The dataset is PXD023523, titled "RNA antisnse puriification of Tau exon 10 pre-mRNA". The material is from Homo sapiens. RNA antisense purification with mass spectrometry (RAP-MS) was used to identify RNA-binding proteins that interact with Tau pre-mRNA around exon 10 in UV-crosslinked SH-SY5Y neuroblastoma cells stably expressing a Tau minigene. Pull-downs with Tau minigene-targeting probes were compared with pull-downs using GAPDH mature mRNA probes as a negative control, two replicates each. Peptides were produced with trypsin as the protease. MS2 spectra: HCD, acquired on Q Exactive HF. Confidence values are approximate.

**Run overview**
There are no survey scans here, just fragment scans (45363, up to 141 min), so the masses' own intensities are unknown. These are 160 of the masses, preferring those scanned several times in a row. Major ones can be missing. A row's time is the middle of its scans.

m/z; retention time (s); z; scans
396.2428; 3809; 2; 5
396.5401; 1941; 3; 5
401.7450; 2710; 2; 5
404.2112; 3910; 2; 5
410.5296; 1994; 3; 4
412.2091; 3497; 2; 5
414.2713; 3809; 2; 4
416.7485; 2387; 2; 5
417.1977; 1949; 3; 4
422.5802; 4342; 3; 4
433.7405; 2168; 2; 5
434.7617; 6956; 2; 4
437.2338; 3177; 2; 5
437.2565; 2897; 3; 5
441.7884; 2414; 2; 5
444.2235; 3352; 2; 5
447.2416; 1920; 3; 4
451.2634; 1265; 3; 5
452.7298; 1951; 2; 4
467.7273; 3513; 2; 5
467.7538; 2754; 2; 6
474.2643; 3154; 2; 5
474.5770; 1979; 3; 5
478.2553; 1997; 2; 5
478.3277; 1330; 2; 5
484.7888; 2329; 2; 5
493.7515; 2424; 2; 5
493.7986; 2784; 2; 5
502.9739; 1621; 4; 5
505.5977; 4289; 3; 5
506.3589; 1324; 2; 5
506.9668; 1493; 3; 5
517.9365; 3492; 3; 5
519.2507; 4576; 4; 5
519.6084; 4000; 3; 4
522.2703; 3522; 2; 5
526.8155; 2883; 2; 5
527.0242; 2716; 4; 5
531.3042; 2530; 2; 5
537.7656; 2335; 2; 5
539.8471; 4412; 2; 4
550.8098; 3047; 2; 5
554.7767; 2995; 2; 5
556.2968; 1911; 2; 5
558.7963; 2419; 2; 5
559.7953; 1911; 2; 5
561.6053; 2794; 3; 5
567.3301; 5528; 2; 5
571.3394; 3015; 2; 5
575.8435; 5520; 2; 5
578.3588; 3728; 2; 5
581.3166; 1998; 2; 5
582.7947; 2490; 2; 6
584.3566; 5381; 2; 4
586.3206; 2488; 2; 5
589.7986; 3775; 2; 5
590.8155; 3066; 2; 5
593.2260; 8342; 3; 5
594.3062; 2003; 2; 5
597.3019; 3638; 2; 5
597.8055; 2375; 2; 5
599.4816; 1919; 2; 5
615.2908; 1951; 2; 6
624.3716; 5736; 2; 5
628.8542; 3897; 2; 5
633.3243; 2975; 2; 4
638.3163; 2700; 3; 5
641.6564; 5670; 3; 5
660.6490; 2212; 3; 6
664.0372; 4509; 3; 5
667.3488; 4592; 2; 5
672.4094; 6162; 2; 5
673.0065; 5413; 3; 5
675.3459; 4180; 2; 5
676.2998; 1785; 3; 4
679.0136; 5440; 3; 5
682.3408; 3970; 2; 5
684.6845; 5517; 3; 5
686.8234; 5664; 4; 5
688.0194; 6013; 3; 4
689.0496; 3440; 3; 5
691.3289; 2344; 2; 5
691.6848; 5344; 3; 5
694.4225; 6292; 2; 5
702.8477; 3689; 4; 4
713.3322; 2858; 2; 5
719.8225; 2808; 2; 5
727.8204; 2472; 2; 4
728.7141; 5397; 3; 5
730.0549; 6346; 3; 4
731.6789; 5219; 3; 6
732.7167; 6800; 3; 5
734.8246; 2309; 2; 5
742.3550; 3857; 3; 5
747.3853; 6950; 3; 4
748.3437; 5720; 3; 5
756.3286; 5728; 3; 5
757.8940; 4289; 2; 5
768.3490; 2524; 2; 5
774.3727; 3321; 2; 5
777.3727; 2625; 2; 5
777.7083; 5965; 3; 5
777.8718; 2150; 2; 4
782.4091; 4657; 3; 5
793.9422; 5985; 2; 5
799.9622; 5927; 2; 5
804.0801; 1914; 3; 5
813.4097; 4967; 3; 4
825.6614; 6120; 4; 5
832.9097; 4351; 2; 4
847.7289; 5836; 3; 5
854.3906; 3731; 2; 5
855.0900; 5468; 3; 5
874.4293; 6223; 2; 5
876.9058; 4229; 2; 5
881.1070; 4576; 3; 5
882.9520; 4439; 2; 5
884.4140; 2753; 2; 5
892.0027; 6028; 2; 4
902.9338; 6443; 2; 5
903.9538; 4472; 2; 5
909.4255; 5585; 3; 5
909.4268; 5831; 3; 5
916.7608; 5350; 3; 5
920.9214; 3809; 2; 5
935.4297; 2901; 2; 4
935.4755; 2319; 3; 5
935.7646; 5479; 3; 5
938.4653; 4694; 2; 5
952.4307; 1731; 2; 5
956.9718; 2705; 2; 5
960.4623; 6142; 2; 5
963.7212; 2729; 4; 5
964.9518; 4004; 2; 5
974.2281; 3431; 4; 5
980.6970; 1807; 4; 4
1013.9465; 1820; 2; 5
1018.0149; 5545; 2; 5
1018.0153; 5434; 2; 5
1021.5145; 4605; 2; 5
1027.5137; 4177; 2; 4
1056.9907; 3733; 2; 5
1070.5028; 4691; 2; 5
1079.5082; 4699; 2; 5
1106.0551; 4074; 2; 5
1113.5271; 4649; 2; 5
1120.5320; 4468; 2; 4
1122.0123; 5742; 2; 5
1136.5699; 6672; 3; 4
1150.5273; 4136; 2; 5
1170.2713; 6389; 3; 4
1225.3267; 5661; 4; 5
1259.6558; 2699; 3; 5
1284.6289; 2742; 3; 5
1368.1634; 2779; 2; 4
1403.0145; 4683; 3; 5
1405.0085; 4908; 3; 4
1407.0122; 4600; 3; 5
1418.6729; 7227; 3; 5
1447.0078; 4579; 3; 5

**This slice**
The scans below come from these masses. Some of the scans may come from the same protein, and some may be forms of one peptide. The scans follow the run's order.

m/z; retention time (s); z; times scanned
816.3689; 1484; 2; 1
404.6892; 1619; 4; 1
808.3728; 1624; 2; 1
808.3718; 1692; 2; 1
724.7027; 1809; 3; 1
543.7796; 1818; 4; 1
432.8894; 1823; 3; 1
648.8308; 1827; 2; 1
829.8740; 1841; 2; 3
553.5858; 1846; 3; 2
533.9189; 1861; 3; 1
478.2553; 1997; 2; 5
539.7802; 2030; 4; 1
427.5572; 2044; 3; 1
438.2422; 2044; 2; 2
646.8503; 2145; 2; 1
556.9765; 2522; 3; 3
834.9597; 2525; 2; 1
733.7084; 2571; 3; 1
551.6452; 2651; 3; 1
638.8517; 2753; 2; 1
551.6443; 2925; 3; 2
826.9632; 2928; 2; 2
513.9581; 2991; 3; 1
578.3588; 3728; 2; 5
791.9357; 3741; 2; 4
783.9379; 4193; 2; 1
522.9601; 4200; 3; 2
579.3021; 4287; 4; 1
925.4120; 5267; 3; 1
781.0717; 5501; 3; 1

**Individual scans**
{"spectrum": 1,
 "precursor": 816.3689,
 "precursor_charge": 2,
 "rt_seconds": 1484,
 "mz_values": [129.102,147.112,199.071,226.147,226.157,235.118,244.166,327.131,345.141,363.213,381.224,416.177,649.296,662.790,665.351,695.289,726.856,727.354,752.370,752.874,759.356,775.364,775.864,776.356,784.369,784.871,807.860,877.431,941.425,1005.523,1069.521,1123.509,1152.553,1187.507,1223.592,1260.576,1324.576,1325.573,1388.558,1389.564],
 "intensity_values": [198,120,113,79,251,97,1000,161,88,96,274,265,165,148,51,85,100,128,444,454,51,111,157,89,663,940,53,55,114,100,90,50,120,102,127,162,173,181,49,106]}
Candidate: DTQAM(+15.99)KEM(+15.99)HFHPK - confident
Peak annotations: y1-H2O (129.102), y1 (147.112), b2-H2O (199.071), y2-H2O (226.157), y2 (244.166), b3-H2O (327.131), b3 (345.141), y3-H2O (363.213), y3 (381.224), b4 (416.177), y5 (665.351), p-CH4SO²⁺ (784.369), p-CH4SO²⁺ M+1 (784.871), p-NH3²⁺ (807.860), y7-CH4SO (877.431), y7 (941.425), y8-CH4SO (1005.523), y8 (1069.521), y9-CH4SO (1152.553), b10-CH4SO (1187.507), y10-CH4SO (1223.592), b11-CH4SO (1324.576), b11-CH4SO M+1 (1325.573), b11 (1388.558)

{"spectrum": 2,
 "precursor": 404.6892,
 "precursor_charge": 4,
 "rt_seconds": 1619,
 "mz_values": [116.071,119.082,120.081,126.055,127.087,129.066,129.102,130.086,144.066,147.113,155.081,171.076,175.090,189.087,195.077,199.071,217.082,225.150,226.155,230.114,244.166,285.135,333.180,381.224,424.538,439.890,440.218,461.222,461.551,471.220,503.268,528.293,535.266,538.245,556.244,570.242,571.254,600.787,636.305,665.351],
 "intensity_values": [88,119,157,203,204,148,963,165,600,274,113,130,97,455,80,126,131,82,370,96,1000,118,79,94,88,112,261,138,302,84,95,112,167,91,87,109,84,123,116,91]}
Relative to scan 1, this peptide measures about 16.00 Da lighter. Shared peaks include scan 1's y1, y2, y3 and y5.
Candidate: DTQAMKEM(+15.99)HFHPK - confident
Peak annotations: immonium F (120.081), y1-H2O (129.102), y1-NH3 (130.086), y1 (147.113), a2 (189.087), b2-H2O (199.071), b2 (217.082), y2-H2O (226.155), internal TQ (230.114), y2 (244.166), internal HF (285.135), y5²⁺ (333.180), y3 (381.224), y10³⁺ (424.538), y7²⁺ (471.220), y8-CH4SO²⁺ (503.268), y4 (528.293), y8²⁺ (535.266), y9²⁺ (600.787), y10²⁺ (636.305), y5 (665.351)

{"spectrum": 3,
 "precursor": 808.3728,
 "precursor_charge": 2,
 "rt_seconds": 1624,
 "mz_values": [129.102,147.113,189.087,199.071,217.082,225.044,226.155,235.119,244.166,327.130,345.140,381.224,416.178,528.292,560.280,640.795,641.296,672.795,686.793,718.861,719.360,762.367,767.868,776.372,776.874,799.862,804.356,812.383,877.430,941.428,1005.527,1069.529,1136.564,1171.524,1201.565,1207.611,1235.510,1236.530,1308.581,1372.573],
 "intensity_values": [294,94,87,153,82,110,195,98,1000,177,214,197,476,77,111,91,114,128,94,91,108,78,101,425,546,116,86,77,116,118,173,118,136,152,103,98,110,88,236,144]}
Same neutral mass as scan 2, in a different charge state and at about the same time. The peaks in common include that scan's b2, y1, y2, y3 and y4.
Candidate: DTQAMKEM(+15.99)HFHPK - confident
Peak annotations: y1-H2O (129.102), y1 (147.113), a2 (189.087), b2-H2O (199.071), b2 (217.082), y2-H2O (226.155), internal HP (235.119), y2 (244.166), b3-H2O (327.130), b3 (345.140), y3 (381.224), b4 (416.178), y4 (528.292), b11²⁺ (686.793), p-CH4SO²⁺ (776.372), p-CH4SO²⁺ M+1 (776.874), p-NH3²⁺ (799.862), b7 (804.356), y6 (812.383), y7-CH4SO (877.430), y7 (941.428), y8-CH4SO (1005.527), y8 (1069.529), y9-CH4SO (1136.564), b10-CH4SO (1171.524), y10-CH4SO (1207.611), b10 (1235.510), b11-CH4SO (1308.581), b11 (1372.573)

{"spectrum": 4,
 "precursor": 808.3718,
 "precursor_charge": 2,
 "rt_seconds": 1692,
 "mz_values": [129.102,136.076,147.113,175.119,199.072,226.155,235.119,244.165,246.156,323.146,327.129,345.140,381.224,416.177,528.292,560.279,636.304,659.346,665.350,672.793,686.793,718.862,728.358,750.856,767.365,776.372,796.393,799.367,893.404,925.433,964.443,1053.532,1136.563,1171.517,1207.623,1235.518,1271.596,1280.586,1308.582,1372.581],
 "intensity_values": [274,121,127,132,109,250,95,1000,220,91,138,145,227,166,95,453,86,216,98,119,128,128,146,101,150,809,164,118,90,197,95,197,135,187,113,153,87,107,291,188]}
The same neutral mass as scan 2, at another charge. A modification may sit on another residue here, which would move the fragments between the two sites. The peaks in common include that scan's y1, y2, y3, y4, y5 and y10²⁺.
Candidate: DTQAM(+15.99)KEMHFHPK - confident
Peak annotations: y1-H2O (129.102), y1 (147.113), b2-H2O (199.072), y2-H2O (226.155), internal HP (235.119), y2 (244.165), b3-H2O (327.129), b3 (345.140), y3 (381.224), b4 (416.177), y4 (528.292), y10²⁺ (636.304), y5 (665.350), b11²⁺ (686.793), y12-CH4SO²⁺ (718.862), y12²⁺ (750.856), p-CH4SO²⁺ (776.372), y6 (796.393), p-H2O²⁺ (799.367), y7 (925.433), y8 (1053.532), y9-CH4SO (1136.563), b10-CH4SO (1171.517), b10 (1235.518), y10 (1271.596), b11-CH4SO (1308.582), b11 (1372.581)

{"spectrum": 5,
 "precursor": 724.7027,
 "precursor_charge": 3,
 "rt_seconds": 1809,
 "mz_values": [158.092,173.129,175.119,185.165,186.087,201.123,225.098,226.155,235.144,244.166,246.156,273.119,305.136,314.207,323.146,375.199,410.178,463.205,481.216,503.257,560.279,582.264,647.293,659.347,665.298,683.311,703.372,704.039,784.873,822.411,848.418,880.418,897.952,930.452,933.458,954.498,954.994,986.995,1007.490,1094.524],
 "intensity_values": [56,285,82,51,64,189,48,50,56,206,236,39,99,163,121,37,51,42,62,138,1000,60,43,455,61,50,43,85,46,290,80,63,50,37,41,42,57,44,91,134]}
Candidate: SILVKDTQAM(+15.99)KEM(+15.99)HFHPK - tentative
Peak annotations: a2 (173.129), b2 (201.123), y2-H2O (226.155), y2 (244.166), b3 (314.207), p-CH4SO³⁺ (703.372), y14-CH4SO²⁺ (848.418), y14²⁺ (880.418)

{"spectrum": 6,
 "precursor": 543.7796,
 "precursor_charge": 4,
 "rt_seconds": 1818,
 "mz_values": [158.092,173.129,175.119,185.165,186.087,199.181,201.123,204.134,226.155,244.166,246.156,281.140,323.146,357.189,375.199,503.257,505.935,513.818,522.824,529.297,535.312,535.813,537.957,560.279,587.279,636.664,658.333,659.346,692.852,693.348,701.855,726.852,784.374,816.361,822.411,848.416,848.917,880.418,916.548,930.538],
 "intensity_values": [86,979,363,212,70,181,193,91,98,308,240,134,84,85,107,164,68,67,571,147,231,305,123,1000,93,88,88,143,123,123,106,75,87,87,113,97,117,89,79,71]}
Candidate: SILVKDTQAM(+15.99)KEM(+15.99)HFHPK - fairly confident
Peak annotations: a2 (173.129), b2 (201.123), y2-H2O (226.155), y2 (244.166), b13³⁺ (503.257), y14³⁺ (587.279), y14-CH4SO²⁺ (848.416), y14-CH4SO²⁺ M+1 (848.917), y14²⁺ (880.418)

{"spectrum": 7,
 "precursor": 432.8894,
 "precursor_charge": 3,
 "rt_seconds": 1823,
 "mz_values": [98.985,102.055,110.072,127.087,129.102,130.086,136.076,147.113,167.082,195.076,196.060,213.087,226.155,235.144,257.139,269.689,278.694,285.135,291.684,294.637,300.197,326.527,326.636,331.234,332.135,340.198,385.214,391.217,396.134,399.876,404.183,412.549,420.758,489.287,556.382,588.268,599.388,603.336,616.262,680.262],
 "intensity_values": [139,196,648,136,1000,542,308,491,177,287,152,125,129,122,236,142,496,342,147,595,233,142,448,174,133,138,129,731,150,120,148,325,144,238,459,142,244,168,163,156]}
Candidate: no peptide assigned

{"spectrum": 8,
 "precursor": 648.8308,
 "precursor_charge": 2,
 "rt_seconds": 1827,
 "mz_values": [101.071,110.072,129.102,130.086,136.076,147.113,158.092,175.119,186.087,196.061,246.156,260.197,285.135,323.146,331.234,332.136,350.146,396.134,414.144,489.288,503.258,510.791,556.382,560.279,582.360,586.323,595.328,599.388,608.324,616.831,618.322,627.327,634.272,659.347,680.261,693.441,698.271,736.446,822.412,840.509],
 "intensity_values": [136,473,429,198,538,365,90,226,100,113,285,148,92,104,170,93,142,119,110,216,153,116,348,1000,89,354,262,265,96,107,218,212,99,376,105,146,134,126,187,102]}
Candidate: EM(+15.99)HFHPK(+43.01)ALK - fairly confident
Peak annotations: immonium H (110.072), y1-H2O (129.102), y1-NH3 (130.086), y1 (147.113), y2 (260.197), y3 (331.234), b3-CH4SO (350.146), b3-H2O (396.134), b3 (414.144), y8²⁺ (510.791), y5-NH3 (582.360), y5 (599.388), p-CH4SO²⁺ (616.831), b5-CH4SO (634.272), b5-H2O (680.261), b5 (698.271), y6 (736.446)

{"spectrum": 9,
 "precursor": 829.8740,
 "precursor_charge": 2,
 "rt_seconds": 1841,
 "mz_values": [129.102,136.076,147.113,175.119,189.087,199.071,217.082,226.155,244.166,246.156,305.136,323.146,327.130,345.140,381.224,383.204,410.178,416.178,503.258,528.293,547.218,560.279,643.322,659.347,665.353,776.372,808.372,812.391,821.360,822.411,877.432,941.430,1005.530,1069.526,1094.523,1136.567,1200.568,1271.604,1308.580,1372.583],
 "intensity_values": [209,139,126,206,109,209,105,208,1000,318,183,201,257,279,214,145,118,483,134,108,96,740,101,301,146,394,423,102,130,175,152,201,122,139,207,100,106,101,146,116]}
Against scan 1, this peptide measures about 27.01 Da heavier. The peaks in common include that scan's b3, b4, y1, y2, y3, y5 and y7.
Candidate: DTQAMK(+43.01)EM(+15.99)HFHPK - leaning
Peak annotations: y1-H2O (129.102), y1 (147.113), a2 (189.087), b2-H2O (199.071), b2 (217.082), y2-H2O (226.155), y2 (244.166), b3-H2O (327.130), b3 (345.140), y3 (381.224), b4 (416.178), y4 (528.293), b5 (547.218), y5 (665.353), y6 (812.391), p-NH3²⁺ (821.360), y7-CH4SO (877.432), y7 (941.430), y8-H2O (1094.523)

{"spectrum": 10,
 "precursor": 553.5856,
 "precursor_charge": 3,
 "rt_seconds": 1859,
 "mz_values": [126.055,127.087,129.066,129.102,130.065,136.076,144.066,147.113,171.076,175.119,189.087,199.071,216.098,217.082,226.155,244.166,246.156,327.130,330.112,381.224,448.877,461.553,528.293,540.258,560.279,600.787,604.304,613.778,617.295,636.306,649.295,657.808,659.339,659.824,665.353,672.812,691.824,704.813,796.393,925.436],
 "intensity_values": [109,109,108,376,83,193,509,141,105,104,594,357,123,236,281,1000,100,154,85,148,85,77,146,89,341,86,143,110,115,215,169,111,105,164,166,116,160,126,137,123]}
Against scan 1, this peptide measures about 27.01 Da heavier. Recurring here: that scan's y1, y2, y3 and y5.
Candidate: DTQAM(+15.99)K(+43.01)EMHFHPK - leaning
Peak annotations: y1-H2O (129.102), y1 (147.113), a2 (189.087), b2-H2O (199.071), b2 (217.082), y2-H2O (226.155), y2 (244.166), b3-H2O (327.130), y3 (381.224), y4 (528.293), y8-NH3²⁺ (540.258), y9-NH3²⁺ (613.778), y10-NH3²⁺ (649.295), y10²⁺ (657.808), y5 (665.353), y6 (796.393), y7 (925.436)

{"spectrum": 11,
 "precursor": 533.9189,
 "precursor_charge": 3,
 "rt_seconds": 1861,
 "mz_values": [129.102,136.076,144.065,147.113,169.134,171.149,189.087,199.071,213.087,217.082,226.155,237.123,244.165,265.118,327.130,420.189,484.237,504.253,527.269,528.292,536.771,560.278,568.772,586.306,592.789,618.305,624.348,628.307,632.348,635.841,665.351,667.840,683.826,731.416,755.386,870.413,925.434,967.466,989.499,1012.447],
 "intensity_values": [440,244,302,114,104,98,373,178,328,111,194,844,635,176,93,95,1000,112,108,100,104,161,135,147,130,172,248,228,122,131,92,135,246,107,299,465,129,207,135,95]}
Compared with scan 2, this peptide measures about 15.99 Da lighter. The peaks in common include that scan's b2, y1, y2, y4 and y5. Shifted by that mass, divided by the ion's charge: that scan's y8²⁺ to 527.269, y9²⁺ to 592.789, y10²⁺ to 628.307.
Candidate: DTQAMKEMHFHPK - confident
Peak annotations: y1-H2O (129.102), y1 (147.113), a2 (189.087), b2-H2O (199.071), b2 (217.082), y2-H2O (226.155), y2 (244.165), b3-H2O (327.130), y8²⁺ (527.269), y4 (528.292), y9²⁺ (592.789), y10²⁺ (628.307), y5 (665.351), y11-NH3²⁺ (683.826), y7 (925.434)

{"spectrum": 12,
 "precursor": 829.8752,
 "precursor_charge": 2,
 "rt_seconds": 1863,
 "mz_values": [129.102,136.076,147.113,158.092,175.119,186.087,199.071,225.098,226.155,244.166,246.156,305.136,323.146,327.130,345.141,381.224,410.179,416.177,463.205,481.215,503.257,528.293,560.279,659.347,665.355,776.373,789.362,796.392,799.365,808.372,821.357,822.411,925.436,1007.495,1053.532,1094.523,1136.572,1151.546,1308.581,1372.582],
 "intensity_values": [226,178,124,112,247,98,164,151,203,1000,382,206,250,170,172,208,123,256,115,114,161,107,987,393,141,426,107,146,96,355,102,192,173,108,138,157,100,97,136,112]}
Against scan 1, this peptide measures about 27.01 Da heavier. Shared peaks include scan 1's b3, b4, y1, y2, y3 and y5.
Candidate: DTQAM(+15.99)K(+43.01)EMHFHPK - fairly confident
Peak annotations: y1-H2O (129.102), y1 (147.113), b2-H2O (199.071), y2-H2O (226.155), y2 (244.166), b3-H2O (327.130), b3 (345.141), y3 (381.224), b4 (416.177), y4 (528.293), y5 (665.355), y6 (796.392), p-NH3²⁺ (821.357), y7 (925.436)

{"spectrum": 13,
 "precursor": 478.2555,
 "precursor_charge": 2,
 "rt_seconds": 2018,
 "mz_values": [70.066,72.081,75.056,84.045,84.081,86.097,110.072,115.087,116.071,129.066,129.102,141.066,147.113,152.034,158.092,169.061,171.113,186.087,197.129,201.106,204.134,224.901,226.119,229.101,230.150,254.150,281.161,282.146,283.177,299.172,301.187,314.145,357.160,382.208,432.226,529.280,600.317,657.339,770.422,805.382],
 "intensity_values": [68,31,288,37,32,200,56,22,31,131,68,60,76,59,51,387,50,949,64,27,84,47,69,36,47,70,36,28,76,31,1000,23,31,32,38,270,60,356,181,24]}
Candidate: GQIGAPMPGK - confident
Peak annotations: immonium P (70.066), immonium Q-NH3 (84.045), immonium K-NH3 (84.081), immonium L/I (86.097), internal GA (129.066), y1-H2O (129.102), y1 (147.113), a2 (158.092), b2-NH3 (169.061), internal IG (171.113), b2 (186.087), internal PM-CO (201.106), y2 (204.134), internal GAP (226.119), internal PM (229.101), b3-H2O (281.161), b3-NH3 (282.146), y3-H2O (283.177), b3 (299.172), y3 (301.187), internal GAPM (357.160), y4 (432.226), y5 (529.280), y6 (600.317), y7 (657.339), y8 (770.422)

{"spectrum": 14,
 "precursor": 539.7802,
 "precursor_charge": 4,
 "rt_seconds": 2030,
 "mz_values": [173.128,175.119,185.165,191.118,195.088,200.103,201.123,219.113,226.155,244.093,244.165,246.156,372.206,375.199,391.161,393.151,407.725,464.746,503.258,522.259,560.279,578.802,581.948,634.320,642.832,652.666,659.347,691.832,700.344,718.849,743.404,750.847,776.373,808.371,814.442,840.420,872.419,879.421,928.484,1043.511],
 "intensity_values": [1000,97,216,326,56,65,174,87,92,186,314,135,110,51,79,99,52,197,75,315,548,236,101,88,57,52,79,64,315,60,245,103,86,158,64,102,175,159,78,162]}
Relative to scan 6, the neutral mass is about 16.00 Da lighter. Shared peaks include scan 6's b2 and y2. Shifted by that mass, divided by the ion's charge: that scan's y14²⁺ to 872.419, y14³⁺ to 581.948.
Candidate: SILVKDTQAMKEM(+15.99)HFHPK - tentative; or SILVKDTQAM(+15.99)KEMHFHPK - doubtful
Peak annotations, taking the likeliest candidate: a2 (173.128), y3²⁺ (191.118), internal QA (200.103), b2 (201.123), y2-H2O (226.155), y2 (244.165), y14³⁺ (581.948), y16³⁺ (652.666), y13-CH4SO²⁺ (776.373), y13²⁺ (808.371), y14-CH4SO²⁺ (840.420), y14²⁺ (872.419)

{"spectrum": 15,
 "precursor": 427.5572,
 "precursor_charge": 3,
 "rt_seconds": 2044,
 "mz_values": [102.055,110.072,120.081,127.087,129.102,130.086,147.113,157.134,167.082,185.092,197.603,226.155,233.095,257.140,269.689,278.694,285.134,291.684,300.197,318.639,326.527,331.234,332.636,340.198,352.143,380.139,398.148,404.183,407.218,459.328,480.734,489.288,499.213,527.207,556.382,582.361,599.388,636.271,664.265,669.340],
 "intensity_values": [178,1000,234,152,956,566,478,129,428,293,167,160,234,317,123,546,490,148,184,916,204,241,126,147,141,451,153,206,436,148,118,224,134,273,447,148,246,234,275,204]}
Candidate: EMHFHPK(+43.01)ALK - doubtful
Peak annotations: a1 (102.055), immonium H (110.072), immonium F (120.081), y1-H2O (129.102), y1-NH3 (130.086), y1 (147.113), a2 (233.095), internal HF-CO (257.140), internal HF (285.134), y5-NH3²⁺ (291.684), y5²⁺ (300.197), y3 (331.234), b5-H2O²⁺ (332.636), internal PK(+43.01)A (340.198), b3-H2O (380.139), b3 (398.148), b4-H2O (527.207), y5-NH3 (582.361), y5 (599.388), b5-H2O (664.265)

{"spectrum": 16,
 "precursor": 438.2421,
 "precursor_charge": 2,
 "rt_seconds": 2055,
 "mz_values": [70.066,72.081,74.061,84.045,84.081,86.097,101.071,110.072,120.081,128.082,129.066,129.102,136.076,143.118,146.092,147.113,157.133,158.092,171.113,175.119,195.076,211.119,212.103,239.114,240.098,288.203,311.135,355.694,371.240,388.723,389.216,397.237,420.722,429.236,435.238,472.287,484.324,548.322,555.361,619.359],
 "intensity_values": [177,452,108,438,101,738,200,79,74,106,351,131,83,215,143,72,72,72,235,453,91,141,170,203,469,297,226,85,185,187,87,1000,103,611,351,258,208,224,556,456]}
Candidate: QQIM(+15.99)ALR - leaning; or QVVNM(+15.99)IR - doubtful
Peak annotations, taking the likeliest candidate: immonium Q-NH3 (84.045), immonium L/I (86.097), a1 (101.071), y1-NH3 (158.092), y1 (175.119), b2-H2O (239.114), b2-NH3 (240.098), y2 (288.203), p-H2O²⁺ (429.236), y5-CH4SO (555.361), y5 (619.359)

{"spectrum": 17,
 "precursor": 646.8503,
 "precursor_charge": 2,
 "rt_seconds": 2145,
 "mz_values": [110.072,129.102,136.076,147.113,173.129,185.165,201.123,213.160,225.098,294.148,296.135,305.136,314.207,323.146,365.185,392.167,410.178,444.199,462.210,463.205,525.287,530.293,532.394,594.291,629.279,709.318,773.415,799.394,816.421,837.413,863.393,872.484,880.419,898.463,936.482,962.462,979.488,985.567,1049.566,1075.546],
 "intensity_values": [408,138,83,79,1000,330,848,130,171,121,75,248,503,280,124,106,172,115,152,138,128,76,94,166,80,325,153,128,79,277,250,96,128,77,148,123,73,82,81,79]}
Candidate: SILVK(+43.01)DTQAM(+15.99)K - fairly confident
Peak annotations: y1-H2O (129.102), y1 (147.113), a2 (173.129), internal LV-CO (185.165), b2 (201.123), internal LV (213.160), y2 (294.148), b3 (314.207), y3 (365.185), y5-CH4SO (530.293), y5 (594.291), y6 (709.318), y7-CH4SO (816.421), y7-NH3 (863.393), y7 (880.419), y8-NH3 (962.462), y8 (979.488), y9-NH3 (1075.546)

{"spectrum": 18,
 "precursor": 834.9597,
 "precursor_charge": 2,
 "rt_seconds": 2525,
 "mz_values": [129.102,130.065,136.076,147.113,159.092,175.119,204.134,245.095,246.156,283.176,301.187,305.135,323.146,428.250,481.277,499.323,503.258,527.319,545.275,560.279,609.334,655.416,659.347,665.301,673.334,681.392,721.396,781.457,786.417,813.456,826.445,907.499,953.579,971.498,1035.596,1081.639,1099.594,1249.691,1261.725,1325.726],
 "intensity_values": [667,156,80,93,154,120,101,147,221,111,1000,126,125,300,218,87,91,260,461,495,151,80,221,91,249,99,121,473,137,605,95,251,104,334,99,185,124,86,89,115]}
Relative to scan 13, this peptide measures about 713.41 Da heavier. Recurring here: scan 13's y1, y2 and y3.
Candidate: ALKDVK(+43.01)GQIGAPM(+15.99)PGK - leaning; or ALKDVK(+43.01)GQIGAP(+15.99)MPGK - doubtful
Peak annotations, taking the likeliest candidate: y1-H2O (129.102), y1 (147.113), y2 (204.134), y3-H2O (283.176), y3 (301.187), b4 (428.250), y5-CH4SO (481.277), a5 (499.323), b5 (527.319), y5 (545.275), y7-CH4SO (609.334), y7 (673.334), b6-NH3 (681.392), y8 (786.417), p-NH3²⁺ (826.445), y10-CH4SO (907.499), y10 (971.498), b10-H2O (1035.596)

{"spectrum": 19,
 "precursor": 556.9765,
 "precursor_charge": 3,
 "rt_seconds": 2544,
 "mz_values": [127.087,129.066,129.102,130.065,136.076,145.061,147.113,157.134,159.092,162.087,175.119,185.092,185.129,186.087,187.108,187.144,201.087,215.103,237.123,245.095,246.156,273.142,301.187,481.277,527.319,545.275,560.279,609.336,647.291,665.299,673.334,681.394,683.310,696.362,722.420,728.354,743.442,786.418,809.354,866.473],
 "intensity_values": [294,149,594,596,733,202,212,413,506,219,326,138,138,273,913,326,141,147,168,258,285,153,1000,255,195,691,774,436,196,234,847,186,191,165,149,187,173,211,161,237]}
Candidate: ALKDVK(+43.01)GQIGAPM(+15.99)PGK - doubtful
Peak annotations: y1-H2O (129.102), y1 (147.113), a2 (157.134), b2 (185.129), y2-NH3 (187.108), y5²⁺ (273.142), y3 (301.187), y5-CH4SO (481.277), b5 (527.319), y5 (545.275), y7-CH4SO (609.336), y7 (673.334), b6-NH3 (681.394), y8-CH4SO (722.420), y8 (786.418), b8-NH3 (866.473)

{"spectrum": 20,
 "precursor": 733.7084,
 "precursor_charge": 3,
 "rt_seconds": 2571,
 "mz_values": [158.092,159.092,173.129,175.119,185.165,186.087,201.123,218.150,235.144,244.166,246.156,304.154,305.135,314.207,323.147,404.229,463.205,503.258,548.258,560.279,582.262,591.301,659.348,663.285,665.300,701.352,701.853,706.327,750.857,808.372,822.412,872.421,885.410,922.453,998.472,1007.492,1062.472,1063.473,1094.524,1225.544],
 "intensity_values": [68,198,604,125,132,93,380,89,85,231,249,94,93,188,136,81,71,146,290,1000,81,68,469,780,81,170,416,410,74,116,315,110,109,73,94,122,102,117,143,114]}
Candidate: SILVK(+43.01)DTQAM(+15.99)KEMHFHPK - doubtful; or SILVK(+43.01)DTQAMKEM(+15.99)HFHPK - doubtful
Peak annotations, taking the likeliest candidate: a2 (173.129), b2 (201.123), y2 (244.166), b3 (314.207), y12²⁺ (750.857), y13²⁺ (808.372), y14-NH3²⁺ (885.410)

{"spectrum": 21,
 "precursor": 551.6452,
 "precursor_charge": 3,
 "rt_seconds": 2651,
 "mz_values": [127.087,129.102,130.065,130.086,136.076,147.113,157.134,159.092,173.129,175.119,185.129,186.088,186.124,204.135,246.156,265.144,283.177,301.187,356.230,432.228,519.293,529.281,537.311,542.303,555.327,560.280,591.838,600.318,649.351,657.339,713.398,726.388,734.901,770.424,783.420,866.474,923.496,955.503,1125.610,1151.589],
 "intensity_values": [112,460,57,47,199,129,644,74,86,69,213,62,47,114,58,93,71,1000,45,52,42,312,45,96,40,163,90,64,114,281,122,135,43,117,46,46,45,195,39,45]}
Against scan 13, the neutral mass is about 697.42 Da heavier. Shared peaks include scan 13's y1, y2, y3, y4, y5, y6, y7 and y8.
Candidate: ALK(+43.01)DVKGQIGAPMPGK - fairly confident
Peak annotations: y1-H2O (129.102), y1-NH3 (130.086), y1 (147.113), a2 (157.134), b2 (185.129), internal GQ (186.088), y2-H2O (186.124), y2 (204.135), y5²⁺ (265.144), y3-H2O (283.177), y3 (301.187), b3 (356.230), y4 (432.228), y5 (529.281), y11²⁺ (542.303), y12²⁺ (591.838), y6 (600.318), y13²⁺ (649.351), y7 (657.339), y14-NH3²⁺ (726.388), y14²⁺ (734.901), y8 (770.424), b8-NH3 (866.474), y10 (955.503)

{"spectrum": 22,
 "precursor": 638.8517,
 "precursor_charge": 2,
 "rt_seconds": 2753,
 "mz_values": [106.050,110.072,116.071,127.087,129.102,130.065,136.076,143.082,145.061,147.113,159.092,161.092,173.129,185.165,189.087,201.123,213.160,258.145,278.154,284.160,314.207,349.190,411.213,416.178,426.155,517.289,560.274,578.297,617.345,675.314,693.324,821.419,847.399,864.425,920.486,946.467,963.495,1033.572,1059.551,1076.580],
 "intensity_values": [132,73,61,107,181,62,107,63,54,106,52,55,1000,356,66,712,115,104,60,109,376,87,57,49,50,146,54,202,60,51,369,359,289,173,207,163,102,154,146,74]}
Relative to scan 17, this peptide measures about 16.00 Da lighter. Shared peaks include that scan's b2, b3 and y1. Shifted by that mass: scan 17's y2 to 278.154, y3 to 349.190, y5 to 578.297, y6 to 693.324, y7 to 864.425.
Candidate: SILVK(+43.01)DTQAMK - fairly confident
Peak annotations: y1-H2O (129.102), y1 (147.113), a2 (173.129), internal LV-CO (185.165), b2 (201.123), internal LV (213.160), y2 (278.154), b3 (314.207), y3 (349.190), internal DTQA (416.178), y5 (578.297), y6-H2O (675.314), y6 (693.324), y7-NH3 (847.399), y7 (864.425), y8-NH3 (946.467), y8 (963.495), y9-NH3 (1059.551), y9 (1076.580)

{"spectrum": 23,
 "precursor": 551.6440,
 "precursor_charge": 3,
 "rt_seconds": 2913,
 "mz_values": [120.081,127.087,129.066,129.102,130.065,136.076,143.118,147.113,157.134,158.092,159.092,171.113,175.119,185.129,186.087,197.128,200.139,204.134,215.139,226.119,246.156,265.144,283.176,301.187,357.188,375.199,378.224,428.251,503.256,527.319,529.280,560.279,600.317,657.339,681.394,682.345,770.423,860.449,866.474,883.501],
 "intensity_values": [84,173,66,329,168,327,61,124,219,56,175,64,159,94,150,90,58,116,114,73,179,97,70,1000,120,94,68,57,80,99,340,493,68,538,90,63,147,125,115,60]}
The same precursor as scan 21, but 4 min later. A modification may sit on another residue here, which would move the fragments between the two sites. Recurring here: that scan's y1, y2, y3, y5, y5²⁺, y6, y7 and y8.
Candidate: ALKDVK(+43.01)GQIGAPMPGK - fairly confident
Peak annotations: internal GA (129.066), y1-H2O (129.102), internal IG-CO (143.118), y1 (147.113), a2 (157.134), internal GQ-CO (158.092), internal IG (171.113), b2 (185.129), internal GQ (186.087), y2 (204.134), internal GAP (226.119), y5²⁺ (265.144), y3-H2O (283.176), y3 (301.187), internal K(+43.01)GQ (357.188), b7²⁺ (378.224), b4 (428.251), b5 (527.319), y5 (529.280), y6 (600.317), y7 (657.339), b6-NH3 (681.394), y8 (770.423), b8-NH3 (866.474), b8 (883.501)

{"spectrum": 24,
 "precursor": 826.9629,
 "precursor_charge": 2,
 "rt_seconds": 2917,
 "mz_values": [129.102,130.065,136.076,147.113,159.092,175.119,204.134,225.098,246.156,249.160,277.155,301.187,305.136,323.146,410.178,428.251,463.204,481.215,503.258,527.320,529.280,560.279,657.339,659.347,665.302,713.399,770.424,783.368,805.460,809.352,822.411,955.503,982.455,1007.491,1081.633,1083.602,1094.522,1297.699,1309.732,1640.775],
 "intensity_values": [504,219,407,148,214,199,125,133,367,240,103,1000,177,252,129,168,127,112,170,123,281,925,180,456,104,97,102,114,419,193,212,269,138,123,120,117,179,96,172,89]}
The same neutral mass as scan 23, at another charge and at about the same time. A modification may sit on another residue here, which would move the fragments between the two sites. The peaks in common include that scan's y1, y2, y3, y5, y7 and y8.
Candidate: (+43.01)-ALKDVKGQIGAPMPGK - tentative; or ALKDVK(+43.01)GQIGAPMPGK - doubtful; or ALK(+43.01)DVKGQIGAPMPGK - doubtful
Peak annotations, taking the likeliest candidate: y1-H2O (129.102), y1 (147.113), y2 (204.134), y3 (301.187), y5 (529.280), y7 (657.339), y14²⁺ (713.399), y8 (770.424), y10 (955.503), y11 (1083.602), y13 (1297.699)

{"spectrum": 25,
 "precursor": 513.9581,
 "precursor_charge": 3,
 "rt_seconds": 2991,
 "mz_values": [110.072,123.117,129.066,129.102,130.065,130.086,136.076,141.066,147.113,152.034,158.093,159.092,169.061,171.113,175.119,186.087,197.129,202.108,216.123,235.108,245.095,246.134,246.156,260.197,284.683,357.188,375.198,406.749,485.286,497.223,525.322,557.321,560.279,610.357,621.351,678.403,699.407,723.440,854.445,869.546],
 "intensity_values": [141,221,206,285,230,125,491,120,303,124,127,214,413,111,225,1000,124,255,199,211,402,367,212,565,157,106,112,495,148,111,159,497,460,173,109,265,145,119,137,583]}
Candidate: GQIGAPM(+15.99)PGKVIDIK - fairly confident
Peak annotations: y1-H2O (129.102), y1-NH3 (130.086), y1 (147.113), a2 (158.093), b2-NH3 (169.061), b2 (186.087), y2 (260.197), y10-CH4SO²⁺ (525.322), y10²⁺ (557.321), internal PGKVID (610.357), y12²⁺ (621.351), y8 (869.546)

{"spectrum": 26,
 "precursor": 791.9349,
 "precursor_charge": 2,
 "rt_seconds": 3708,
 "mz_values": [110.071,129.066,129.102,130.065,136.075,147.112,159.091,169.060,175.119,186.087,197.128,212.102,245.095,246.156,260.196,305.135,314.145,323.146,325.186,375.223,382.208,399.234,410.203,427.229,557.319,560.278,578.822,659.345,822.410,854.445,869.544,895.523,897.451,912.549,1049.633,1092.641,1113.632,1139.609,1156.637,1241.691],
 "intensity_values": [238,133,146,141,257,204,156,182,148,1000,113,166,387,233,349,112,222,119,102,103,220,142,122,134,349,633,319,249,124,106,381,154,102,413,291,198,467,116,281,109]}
Candidate: GQIGAPM(+15.99)PGK(+43.01)VIDIK - doubtful
Peak annotations: y1-H2O (129.102), y1 (147.112), b2-NH3 (169.060), b2 (186.087), y2 (260.196), y3 (375.223), a5 (399.234), b5-NH3 (410.203), b5 (427.229), y10²⁺ (578.822), y8-NH3 (895.523), y8 (912.549), y10-CH4SO (1092.641), y10-NH3 (1139.609), y10 (1156.637)

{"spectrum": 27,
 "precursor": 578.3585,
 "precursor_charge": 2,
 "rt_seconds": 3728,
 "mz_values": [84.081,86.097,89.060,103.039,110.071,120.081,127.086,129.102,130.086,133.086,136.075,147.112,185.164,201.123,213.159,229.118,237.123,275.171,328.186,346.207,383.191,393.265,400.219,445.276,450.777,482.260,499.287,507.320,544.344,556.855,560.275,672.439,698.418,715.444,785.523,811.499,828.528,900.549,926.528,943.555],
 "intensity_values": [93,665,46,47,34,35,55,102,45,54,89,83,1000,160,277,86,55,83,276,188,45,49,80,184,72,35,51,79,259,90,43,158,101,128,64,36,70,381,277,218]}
Candidate: VIDIK(+43.01)VVAGAK - fairly confident
Peak annotations: immonium K-NH3 (84.081), immonium L/I (86.097), y1-H2O (129.102), y1-NH3 (130.086), y1 (147.112), a2 (185.164), y2-NH3 (201.123), b2 (213.159), internal ID (229.118), y3 (275.171), b3 (328.186), y4 (346.207), internal DIK(+43.01) (400.219), y5 (445.276), internal DIK(+43.01)V (499.287), y6 (544.344), y7-NH3 (698.418), y7 (715.444), y8-NH3 (811.499), y8 (828.528), y9-NH3 (926.528), y9 (943.555)

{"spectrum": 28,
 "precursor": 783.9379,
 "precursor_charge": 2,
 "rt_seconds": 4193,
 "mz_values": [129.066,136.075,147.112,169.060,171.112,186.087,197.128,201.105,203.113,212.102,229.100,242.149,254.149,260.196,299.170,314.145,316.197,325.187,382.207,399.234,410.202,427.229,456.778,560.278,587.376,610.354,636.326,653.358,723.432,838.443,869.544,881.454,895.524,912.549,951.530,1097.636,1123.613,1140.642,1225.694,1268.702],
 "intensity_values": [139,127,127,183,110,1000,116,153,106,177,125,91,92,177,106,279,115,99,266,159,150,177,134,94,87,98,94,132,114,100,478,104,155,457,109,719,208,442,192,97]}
Against scan 25, this peptide measures about 27.01 Da heavier. Shared peaks include scan 25's b2, y1 and y2.
Candidate: GQIGAPMPGK(+43.01)VIDIK - fairly confident
Peak annotations: internal GA (129.066), y1 (147.112), b2-NH3 (169.060), internal IG (171.112), b2 (186.087), internal PM-CO (201.105), internal PM (229.100), internal QI (242.149), y2 (260.196), b3 (299.170), a5 (399.234), b5-NH3 (410.202), b5 (427.229), y8²⁺ (456.778), y5 (587.376), internal PGK(+43.01)VID (653.358), y8-NH3 (895.524), y8 (912.549), y10-NH3 (1123.613), y10 (1140.642), y12 (1268.702)

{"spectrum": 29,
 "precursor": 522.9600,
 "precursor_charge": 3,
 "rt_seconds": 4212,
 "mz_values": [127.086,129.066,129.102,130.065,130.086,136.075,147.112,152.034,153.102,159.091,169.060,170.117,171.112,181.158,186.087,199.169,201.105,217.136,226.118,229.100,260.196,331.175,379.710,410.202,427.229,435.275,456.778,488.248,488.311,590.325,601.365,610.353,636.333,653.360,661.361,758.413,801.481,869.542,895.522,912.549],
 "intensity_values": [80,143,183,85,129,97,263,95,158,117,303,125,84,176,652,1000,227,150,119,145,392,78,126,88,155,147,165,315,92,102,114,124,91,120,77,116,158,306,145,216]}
Candidate: GQIGAPMPGK(+43.01)VIDIK - tentative
Peak annotations: y1-H2O (129.102), y1-NH3 (130.086), y1 (147.112), b2-NH3 (169.060), b2 (186.087), internal GAP (226.118), y2 (260.196), b5-NH3 (410.202), b5 (427.229), y8²⁺ (456.778), y4 (488.311), internal PGK(+43.01)VID (653.360), y8-NH3 (895.522), y8 (912.549)

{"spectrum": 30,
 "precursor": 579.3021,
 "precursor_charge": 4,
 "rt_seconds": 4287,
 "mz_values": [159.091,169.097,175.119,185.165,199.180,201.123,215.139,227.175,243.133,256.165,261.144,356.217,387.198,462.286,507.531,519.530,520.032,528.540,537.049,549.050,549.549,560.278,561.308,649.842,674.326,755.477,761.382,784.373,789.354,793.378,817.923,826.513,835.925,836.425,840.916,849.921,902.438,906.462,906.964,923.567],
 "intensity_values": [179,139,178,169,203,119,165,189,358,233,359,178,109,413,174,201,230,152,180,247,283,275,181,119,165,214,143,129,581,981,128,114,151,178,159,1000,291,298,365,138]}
Candidate: KVHVTKDM(+15.99)TLEGDDLILEIE - fairly confident
Peak annotations: y2-H2O (243.133), y2 (261.144), internal ILE (356.217), b11²⁺ (649.842), b14-H2O²⁺ (784.373), b14²⁺ (793.378), b15-H2O²⁺ (840.916), b15²⁺ (849.921), b16²⁺ (906.462), b16²⁺ M+1 (906.964)

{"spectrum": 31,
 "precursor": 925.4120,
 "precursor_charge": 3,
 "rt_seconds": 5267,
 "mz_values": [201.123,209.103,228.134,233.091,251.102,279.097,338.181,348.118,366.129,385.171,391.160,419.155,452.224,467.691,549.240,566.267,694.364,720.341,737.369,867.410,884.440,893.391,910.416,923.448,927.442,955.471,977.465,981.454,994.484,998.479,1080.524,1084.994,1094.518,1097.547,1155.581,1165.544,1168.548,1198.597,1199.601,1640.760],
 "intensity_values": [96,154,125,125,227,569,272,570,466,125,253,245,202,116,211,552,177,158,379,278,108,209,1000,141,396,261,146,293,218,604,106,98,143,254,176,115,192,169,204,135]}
Candidate: no peptide assigned

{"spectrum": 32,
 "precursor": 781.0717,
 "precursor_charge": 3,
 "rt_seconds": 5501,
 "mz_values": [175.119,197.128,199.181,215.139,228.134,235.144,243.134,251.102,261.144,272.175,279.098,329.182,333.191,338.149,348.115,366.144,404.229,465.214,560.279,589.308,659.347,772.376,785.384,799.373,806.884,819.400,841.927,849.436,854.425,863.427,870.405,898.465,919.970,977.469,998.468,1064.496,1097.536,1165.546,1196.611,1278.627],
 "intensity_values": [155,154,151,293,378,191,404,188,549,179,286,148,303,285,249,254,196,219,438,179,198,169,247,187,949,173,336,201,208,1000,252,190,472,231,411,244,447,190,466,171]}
Candidate: K(+43.01)VHVTKDMTLEGDDLILEIE - doubtful; or KVHVTK(+43.01)DMTLEGDDLILEIE - doubtful
Peak annotations, taking the likeliest candidate: y2-H2O (243.134), y2 (261.144), b14²⁺ (806.884), b15-H2O²⁺ (854.425), b15²⁺ (863.427), b16²⁺ (919.970)

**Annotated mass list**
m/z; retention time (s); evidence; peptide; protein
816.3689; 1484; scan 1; DTQAM(+15.99)KEM(+15.99)HFHPK; PC
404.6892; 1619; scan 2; DTQAMKEM(+15.99)HFHPK; PC
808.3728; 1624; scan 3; DTQAMKEM(+15.99)HFHPK; PC
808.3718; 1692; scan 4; DTQAM(+15.99)KEMHFHPK; PC
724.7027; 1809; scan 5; SILVKDTQAM(+15.99)KEM(+15.99)HFHPK (uncertain); PC, if the peptide is right
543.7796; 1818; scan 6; SILVKDTQAM(+15.99)KEM(+15.99)HFHPK; PC
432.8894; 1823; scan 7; unknown; -
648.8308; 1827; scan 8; EM(+15.99)HFHPK(+43.01)ALK; PC
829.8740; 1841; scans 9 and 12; DTQAM(+15.99)K(+43.01)EMHFHPK; PC
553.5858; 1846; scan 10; DTQAM(+15.99)K(+43.01)EMHFHPK (uncertain); PC, if the peptide is right
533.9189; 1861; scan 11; DTQAMKEMHFHPK; PC
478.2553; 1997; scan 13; GQIGAPMPGK; PC
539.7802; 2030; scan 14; SILVKDTQAMKEM(+15.99)HFHPK (site uncertain); PC
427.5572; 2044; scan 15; EMHFHPK(+43.01)ALK (only a guess); PC, if the peptide is right
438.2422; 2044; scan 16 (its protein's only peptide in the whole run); QQIM(+15.99)ALR (uncertain); GPC6, if the peptide is right (rests on one peptide)
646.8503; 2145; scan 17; SILVK(+43.01)DTQAM(+15.99)K; PC
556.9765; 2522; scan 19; ALKDVK(+43.01)GQIGAPM(+15.99)PGK (only a guess); PC, if the peptide is right
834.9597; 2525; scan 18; ALKDVK(+43.01)GQIGAPM(+15.99)PGK (site uncertain); PC
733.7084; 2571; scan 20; SILVK(+43.01)DTQAM(+15.99)KEMHFHPK (only a guess); PC, if the peptide is right
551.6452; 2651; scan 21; ALK(+43.01)DVKGQIGAPMPGK; PC
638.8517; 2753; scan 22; SILVK(+43.01)DTQAMK; PC
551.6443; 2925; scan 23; ALKDVK(+43.01)GQIGAPMPGK; PC
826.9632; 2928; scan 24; (+43.01)-ALKDVKGQIGAPMPGK (uncertain); PC, if the peptide is right
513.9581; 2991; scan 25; GQIGAPM(+15.99)PGKVIDIK; PC
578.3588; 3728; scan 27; VIDIK(+43.01)VVAGAK; PC
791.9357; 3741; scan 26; GQIGAPM(+15.99)PGK(+43.01)VIDIK (only a guess); PC, if the peptide is right
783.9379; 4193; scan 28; GQIGAPMPGK(+43.01)VIDIK; PC
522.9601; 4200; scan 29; GQIGAPMPGK(+43.01)VIDIK (only a guess); PC, if the peptide is right
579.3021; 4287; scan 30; KVHVTKDM(+15.99)TLEGDDLILEIE; PC
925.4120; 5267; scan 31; unknown; -
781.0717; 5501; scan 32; K(+43.01)VHVTKDMTLEGDDLILEIE (only a guess); PC, if the peptide is right

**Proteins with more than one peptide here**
- Scans 1, 2, 3, 4, 6, 8, 11, 12, 13, 14, 17, 18, 21, 22, 23, 25, 27, 28 and 30: 9 peptides of Pyruvate carboxylase, mitochondrial (PC, P11498). These scans cover residues 1086-1130 and 1159-1178 of its 1178 residues. Scans 5, 9, 10, 15, 19, 20, 24, 26, 29 and 32 may belong here too.